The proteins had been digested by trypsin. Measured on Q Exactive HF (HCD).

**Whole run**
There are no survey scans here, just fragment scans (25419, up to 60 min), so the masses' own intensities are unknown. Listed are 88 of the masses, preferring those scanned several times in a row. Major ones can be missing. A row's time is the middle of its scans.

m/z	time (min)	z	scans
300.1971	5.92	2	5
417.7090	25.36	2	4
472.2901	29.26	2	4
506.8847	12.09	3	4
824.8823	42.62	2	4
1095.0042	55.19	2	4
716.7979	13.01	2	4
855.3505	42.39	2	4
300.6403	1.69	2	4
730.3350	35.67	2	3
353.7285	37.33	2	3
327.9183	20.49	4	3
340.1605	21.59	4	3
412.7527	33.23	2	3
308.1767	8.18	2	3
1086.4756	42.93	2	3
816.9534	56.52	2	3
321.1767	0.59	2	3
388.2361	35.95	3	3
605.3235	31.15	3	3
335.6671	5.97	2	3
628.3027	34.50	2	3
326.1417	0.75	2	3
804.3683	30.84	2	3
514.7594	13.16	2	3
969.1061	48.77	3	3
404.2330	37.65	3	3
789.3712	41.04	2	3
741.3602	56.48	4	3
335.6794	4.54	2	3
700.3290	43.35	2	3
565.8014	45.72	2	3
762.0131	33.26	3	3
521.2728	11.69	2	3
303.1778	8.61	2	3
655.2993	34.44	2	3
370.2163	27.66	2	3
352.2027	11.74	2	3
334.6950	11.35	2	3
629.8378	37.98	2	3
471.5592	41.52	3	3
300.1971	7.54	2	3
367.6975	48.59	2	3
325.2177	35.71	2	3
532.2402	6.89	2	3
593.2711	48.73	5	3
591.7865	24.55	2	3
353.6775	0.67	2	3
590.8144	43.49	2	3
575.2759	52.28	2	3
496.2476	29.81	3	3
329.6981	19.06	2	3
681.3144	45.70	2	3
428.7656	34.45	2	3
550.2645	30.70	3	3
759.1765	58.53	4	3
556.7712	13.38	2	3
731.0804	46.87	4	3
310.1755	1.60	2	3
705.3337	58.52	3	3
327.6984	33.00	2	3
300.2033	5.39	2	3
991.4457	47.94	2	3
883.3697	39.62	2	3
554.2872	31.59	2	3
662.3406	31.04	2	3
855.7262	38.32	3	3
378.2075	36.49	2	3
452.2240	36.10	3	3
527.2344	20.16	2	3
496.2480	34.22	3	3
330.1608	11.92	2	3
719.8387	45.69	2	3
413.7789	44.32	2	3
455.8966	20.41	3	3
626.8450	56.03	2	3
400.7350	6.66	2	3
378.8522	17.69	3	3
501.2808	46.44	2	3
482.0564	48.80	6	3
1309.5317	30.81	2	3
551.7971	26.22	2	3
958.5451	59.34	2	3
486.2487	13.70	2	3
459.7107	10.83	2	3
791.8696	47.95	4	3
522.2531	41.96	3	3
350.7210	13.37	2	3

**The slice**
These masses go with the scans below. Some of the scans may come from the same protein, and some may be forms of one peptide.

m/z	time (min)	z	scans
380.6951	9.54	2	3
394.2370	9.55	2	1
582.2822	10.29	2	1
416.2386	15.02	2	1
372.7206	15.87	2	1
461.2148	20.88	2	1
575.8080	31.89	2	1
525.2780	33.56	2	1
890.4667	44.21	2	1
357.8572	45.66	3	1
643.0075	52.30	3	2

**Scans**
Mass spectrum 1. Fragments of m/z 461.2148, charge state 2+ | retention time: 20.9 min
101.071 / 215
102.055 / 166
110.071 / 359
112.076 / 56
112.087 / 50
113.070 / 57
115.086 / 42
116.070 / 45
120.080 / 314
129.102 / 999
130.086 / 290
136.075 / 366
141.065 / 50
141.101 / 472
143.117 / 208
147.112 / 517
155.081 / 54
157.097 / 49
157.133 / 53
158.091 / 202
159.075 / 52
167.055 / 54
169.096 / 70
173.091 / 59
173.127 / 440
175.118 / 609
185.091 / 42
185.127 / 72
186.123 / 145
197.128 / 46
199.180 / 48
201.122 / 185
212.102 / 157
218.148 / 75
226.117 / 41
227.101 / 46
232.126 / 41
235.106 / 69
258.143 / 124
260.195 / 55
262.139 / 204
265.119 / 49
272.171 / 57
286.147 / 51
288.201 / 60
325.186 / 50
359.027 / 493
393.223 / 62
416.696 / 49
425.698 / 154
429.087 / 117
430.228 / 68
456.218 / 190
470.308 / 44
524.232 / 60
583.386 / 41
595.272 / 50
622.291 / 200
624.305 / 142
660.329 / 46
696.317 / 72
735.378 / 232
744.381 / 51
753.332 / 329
Call: APGTAFDDK (good)
Peak identities: [(147.112, "y1 +K"), (262.139, "y2 +D"), (524.232, "y4 +FD"), (595.272, "y5 +A"), (696.317, "y6 +T"), (753.332, "y7 +G"), (425.698, "y8 2+ +P"), (169.096, "b2 +AP"), (226.117, "b3 +G"), (129.102, "y1-H2O"), (130.086, "y1-NH3"), (416.696, "y8-H2O 2+"), (141.101, "a2"), (120.080, "immonium F")]

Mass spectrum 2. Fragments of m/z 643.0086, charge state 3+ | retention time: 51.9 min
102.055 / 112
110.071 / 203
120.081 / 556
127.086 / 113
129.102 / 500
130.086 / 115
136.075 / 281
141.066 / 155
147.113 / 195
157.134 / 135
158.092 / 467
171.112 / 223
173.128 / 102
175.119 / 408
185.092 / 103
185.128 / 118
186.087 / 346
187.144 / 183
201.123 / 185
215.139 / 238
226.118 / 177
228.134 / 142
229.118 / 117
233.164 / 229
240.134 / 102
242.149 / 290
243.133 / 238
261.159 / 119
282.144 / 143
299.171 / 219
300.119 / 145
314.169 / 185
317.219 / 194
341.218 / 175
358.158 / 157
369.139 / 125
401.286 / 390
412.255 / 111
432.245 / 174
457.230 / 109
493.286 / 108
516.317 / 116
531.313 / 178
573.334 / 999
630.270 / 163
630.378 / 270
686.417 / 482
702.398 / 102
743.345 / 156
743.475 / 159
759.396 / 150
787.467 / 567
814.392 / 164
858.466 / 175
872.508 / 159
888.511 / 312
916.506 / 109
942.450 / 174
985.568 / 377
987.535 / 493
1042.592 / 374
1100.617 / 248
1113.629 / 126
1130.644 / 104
Call: DKPSDSIAAGPTTLGDLLR (firm)
Peak identities: [(175.119, "y1 +R"), (401.286, "y3 +LL"), (516.317, "y4 +D"), (573.334, "y5 +G"), (686.417, "y6 +L"), (787.467, "y7 +T"), (888.511, "y8 +T"), (985.568, "y9 +P"), (493.286, "y9 2+"), (1042.592, "y10 +G"), (1113.629, "y11 +A"), (630.270, "b6"), (814.392, "b8 +IA"), (942.450, "b10 +AG"), (158.092, "y1-NH3"), (226.118, "b2-H2O"), (300.119, "int(PSD)")]

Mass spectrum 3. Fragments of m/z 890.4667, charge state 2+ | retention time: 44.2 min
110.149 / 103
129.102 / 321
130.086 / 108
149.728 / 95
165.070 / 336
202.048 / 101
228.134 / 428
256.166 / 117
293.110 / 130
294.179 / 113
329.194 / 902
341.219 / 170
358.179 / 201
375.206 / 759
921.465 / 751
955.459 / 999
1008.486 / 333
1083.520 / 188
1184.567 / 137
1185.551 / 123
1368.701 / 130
Call: VQLAALTQPAAQSGN(deam)GPR (good)
Peak identities: [(329.194, "y3 +GPR"), (955.459, "y10"), (1083.520, "y11 +Q"), (1184.567, "y12 +T"), (1368.701, "y14 +AL"), (228.134, "b2 +VQ"), (341.219, "b3 +L"), (256.166, "int(LAA)")]

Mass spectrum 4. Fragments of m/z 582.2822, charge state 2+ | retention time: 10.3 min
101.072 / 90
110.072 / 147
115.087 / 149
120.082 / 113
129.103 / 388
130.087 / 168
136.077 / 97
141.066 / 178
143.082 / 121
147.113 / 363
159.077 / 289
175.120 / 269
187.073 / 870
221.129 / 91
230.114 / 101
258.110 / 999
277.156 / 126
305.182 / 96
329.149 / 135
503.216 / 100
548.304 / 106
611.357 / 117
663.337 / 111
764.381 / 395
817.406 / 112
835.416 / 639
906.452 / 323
Call: ADAAATDQSSVK (firm)
Peak identities: [(147.113, "y1 +K"), (548.304, "y5"), (663.337, "y6 +D"), (764.381, "y7 +T"), (835.416, "y8 +A"), (906.452, "y9 +A"), (187.073, "b2 +AD"), (258.110, "b3 +A"), (329.149, "b4 +A"), (129.103, "y1-H2O"), (130.087, "y1-NH3"), (817.406, "y8-H2O"), (159.077, "a2"), (230.114, "a3"), (115.087, "int(AA-CO)"), (143.082, "int(AA)"), (101.072, "immonium Q")]

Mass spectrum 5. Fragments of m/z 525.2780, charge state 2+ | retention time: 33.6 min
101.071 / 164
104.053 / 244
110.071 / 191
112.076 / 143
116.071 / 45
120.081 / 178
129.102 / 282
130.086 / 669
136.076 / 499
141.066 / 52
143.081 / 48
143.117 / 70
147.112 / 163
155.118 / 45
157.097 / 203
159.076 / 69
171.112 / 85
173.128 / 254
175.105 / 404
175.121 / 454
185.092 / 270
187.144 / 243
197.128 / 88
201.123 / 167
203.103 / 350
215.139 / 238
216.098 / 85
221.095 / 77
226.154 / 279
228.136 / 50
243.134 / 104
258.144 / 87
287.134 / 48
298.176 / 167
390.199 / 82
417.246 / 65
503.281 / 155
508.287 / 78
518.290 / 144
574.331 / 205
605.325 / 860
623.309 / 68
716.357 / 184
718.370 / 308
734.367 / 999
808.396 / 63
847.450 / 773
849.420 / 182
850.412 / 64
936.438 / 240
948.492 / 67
Call: TTIESTLER (firm)
Peak identities: [(175.121, "y1 +R"), (417.246, "y3 +LE"), (518.290, "y4 +T"), (605.325, "y5 +S"), (734.367, "y6 +E"), (847.450, "y7 +I"), (948.492, "y8 +T"), (203.103, "b2 +TT"), (287.134, "y2-NH3"), (716.357, "y6-H2O"), (185.092, "b2-H2O"), (298.176, "b3-H2O"), (175.105, "a2"), (187.144, "int(TI-CO)"), (197.128, "int(TI-H2O)"), (215.139, "int(TI)"), (243.134, "int(IE)")]

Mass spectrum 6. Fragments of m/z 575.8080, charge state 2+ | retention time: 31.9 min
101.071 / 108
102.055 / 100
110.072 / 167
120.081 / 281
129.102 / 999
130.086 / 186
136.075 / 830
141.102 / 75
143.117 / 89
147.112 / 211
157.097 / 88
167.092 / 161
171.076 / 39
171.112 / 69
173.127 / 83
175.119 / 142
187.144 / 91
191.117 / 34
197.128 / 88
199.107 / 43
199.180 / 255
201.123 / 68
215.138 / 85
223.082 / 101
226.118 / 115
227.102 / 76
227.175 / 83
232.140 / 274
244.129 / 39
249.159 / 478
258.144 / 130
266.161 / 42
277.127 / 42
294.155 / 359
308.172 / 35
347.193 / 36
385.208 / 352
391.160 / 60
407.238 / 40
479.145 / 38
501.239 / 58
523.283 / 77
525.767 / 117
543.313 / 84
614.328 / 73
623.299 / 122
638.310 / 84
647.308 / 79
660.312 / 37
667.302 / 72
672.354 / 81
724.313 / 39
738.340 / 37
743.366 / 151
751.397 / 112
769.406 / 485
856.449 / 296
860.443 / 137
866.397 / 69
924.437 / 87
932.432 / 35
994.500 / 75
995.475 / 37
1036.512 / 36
Call: GVDKLDFTQK (firm)
Peak identities: [(147.112, "y1 +K"), (523.283, "y4 +FTQ"), (638.310, "y5 +D"), (751.397, "y6 +L"), (157.097, "b2 +GV"), (130.086, "y1-NH3"), (258.144, "y2-NH3"), (129.102, "a2"), (244.129, "a3"), (101.071, "immonium Q"), (120.081, "immonium F")]

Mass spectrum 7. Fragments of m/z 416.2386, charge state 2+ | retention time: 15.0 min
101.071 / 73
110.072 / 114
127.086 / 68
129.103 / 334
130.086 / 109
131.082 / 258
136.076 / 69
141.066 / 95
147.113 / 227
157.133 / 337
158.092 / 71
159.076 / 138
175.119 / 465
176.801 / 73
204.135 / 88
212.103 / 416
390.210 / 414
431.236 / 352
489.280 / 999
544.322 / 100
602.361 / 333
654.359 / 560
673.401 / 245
Call: ASAIVTNR (good)
Peak identities: [(175.119, "y1 +R"), (390.210, "y3 +TN"), (489.280, "y4 +V"), (602.361, "y5 +I"), (673.401, "y6 +A"), (159.076, "b2 +AS"), (158.092, "y1-NH3"), (141.066, "b2-H2O"), (212.103, "b3-H2O"), (131.082, "a2")]

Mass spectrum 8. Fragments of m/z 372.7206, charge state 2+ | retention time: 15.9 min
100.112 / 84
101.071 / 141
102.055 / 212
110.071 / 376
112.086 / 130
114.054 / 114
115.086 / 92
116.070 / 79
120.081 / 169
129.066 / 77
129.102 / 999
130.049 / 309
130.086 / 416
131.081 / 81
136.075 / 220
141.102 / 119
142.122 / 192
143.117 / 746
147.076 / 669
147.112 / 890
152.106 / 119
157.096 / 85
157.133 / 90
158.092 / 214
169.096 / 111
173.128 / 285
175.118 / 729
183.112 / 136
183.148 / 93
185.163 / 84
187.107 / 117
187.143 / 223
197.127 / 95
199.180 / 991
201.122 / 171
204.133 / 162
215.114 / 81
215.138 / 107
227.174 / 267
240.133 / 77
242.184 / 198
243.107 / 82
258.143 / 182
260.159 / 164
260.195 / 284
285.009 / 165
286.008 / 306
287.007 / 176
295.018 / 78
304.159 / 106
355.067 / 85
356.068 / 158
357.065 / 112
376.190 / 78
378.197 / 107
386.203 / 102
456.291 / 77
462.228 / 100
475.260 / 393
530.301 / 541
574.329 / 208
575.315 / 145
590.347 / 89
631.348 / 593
Call: LTGNAIR (good)
Peak identities: [(175.118, "y1 +R"), (530.301, "y5"), (631.348, "y6 +T"), (215.138, "b2 +LT"), (386.203, "b4 +GN"), (158.092, "y1-NH3"), (197.127, "b2-H2O"), (187.143, "a2"), (112.086, "immonium R-NH3")]

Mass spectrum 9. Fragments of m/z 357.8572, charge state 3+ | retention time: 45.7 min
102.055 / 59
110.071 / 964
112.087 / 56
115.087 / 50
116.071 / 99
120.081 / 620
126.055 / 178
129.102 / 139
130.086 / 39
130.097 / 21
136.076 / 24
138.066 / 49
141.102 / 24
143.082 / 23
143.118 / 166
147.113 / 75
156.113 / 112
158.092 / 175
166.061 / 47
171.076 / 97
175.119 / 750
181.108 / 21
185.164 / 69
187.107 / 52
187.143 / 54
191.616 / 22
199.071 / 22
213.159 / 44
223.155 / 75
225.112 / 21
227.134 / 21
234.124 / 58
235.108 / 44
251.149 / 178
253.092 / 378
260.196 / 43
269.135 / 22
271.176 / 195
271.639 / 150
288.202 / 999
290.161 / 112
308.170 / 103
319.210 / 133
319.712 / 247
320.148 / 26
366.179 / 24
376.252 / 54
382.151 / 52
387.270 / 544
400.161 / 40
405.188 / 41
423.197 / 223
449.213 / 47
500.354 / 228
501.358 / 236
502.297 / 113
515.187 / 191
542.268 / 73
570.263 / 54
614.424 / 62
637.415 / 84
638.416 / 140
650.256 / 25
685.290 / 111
Call: GIHDFDVLR (firm)
Peak identities: [(175.119, "y1 +R"), (288.202, "y2 +L"), (387.270, "y3 +V"), (502.297, "y4 +D"), (308.170, "b3 +GIH"), (423.197, "b4 +D"), (570.263, "b5 +F"), (685.290, "b6 +D"), (158.092, "y1-NH3"), (271.176, "y2-NH3"), (290.161, "b3-H2O"), (405.188, "b4-H2O"), (143.118, "a2"), (542.268, "a5"), (185.164, "int(VL-CO)"), (213.159, "int(VL)"), (223.155, "int(IH-CO)"), (251.149, "int(IH)"), (253.092, "int(HD)"), (366.179, "int(IHD)"), (400.161, "int(HDF)"), (515.187, "int(HDFD)"), (110.071, "immonium H"), (112.087, "immonium R-NH3"), (120.081, "immonium F")]

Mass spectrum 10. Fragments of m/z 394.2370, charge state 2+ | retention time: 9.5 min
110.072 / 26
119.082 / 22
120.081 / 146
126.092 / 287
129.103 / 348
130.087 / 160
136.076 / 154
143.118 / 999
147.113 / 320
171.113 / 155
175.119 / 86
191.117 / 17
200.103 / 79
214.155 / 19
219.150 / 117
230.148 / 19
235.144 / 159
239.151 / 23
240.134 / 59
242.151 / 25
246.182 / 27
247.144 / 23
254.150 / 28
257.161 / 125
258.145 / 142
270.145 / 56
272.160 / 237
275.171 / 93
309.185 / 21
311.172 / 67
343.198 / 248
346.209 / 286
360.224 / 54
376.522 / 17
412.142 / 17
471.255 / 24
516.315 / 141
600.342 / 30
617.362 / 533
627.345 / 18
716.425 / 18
Call: GLTALGQK (good)
Peak identities: [(147.113, "y1 +K"), (275.171, "y2 +Q"), (516.315, "y5 +ALG"), (617.362, "y6 +T"), (309.185, "y6 2+"), (171.113, "b2 +GL"), (272.160, "b3 +T"), (343.198, "b4 +A"), (129.103, "y1-H2O"), (130.087, "y1-NH3"), (257.161, "y2-H2O"), (258.145, "y2-NH3"), (600.342, "y6-NH3"), (254.150, "b3-H2O"), (143.118, "a2"), (242.151, "int(ALG)")]

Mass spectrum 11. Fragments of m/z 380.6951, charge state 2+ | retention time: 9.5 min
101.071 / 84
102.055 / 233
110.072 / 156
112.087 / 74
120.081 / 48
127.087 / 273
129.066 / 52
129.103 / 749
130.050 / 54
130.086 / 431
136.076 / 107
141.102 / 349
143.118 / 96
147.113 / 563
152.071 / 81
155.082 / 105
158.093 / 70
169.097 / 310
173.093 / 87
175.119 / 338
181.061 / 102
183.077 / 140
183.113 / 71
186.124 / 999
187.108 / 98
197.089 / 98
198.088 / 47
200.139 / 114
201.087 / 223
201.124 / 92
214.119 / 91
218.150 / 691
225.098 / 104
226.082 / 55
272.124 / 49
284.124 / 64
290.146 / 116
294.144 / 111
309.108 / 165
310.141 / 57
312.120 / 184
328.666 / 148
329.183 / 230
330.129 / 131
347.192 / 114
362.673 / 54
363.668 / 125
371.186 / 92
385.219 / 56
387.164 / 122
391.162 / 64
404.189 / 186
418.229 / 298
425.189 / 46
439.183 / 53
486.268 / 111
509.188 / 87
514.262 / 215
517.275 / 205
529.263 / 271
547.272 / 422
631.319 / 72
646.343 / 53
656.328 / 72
Call: NVEAEAK (firm)
Peak identities: [(147.113, "y1 +K"), (218.150, "y2 +A"), (347.192, "y3 +E"), (418.229, "y4 +A"), (547.272, "y5 +E"), (646.343, "y6 +V"), (214.119, "b2 +NV"), (129.103, "y1-H2O"), (130.086, "y1-NH3"), (200.139, "y2-H2O"), (201.124, "y2-NH3"), (329.183, "y3-H2O"), (529.263, "y5-H2O"), (197.089, "b2-NH3"), (186.124, "a2"), (272.124, "int(AEA)"), (312.120, "int(EAE-H2O)"), (330.129, "int(EAE)"), (102.055, "immonium E")]

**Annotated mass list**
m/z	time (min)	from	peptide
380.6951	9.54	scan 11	NVEAEAK
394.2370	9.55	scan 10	GLTALGQK
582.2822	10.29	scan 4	ADAAATDQSSVK
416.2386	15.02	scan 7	ASAIVTNR
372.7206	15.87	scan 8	LTGNAIR
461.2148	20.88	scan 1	APGTAFDDK
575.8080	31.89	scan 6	GVDKLDFTQK
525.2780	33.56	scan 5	TTIESTLER
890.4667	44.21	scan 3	VQLAALTQPAAQSGN(deam)GPR
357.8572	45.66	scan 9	GIHDFDVLR
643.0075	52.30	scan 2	DKPSDSIAAGPTTLGDLLR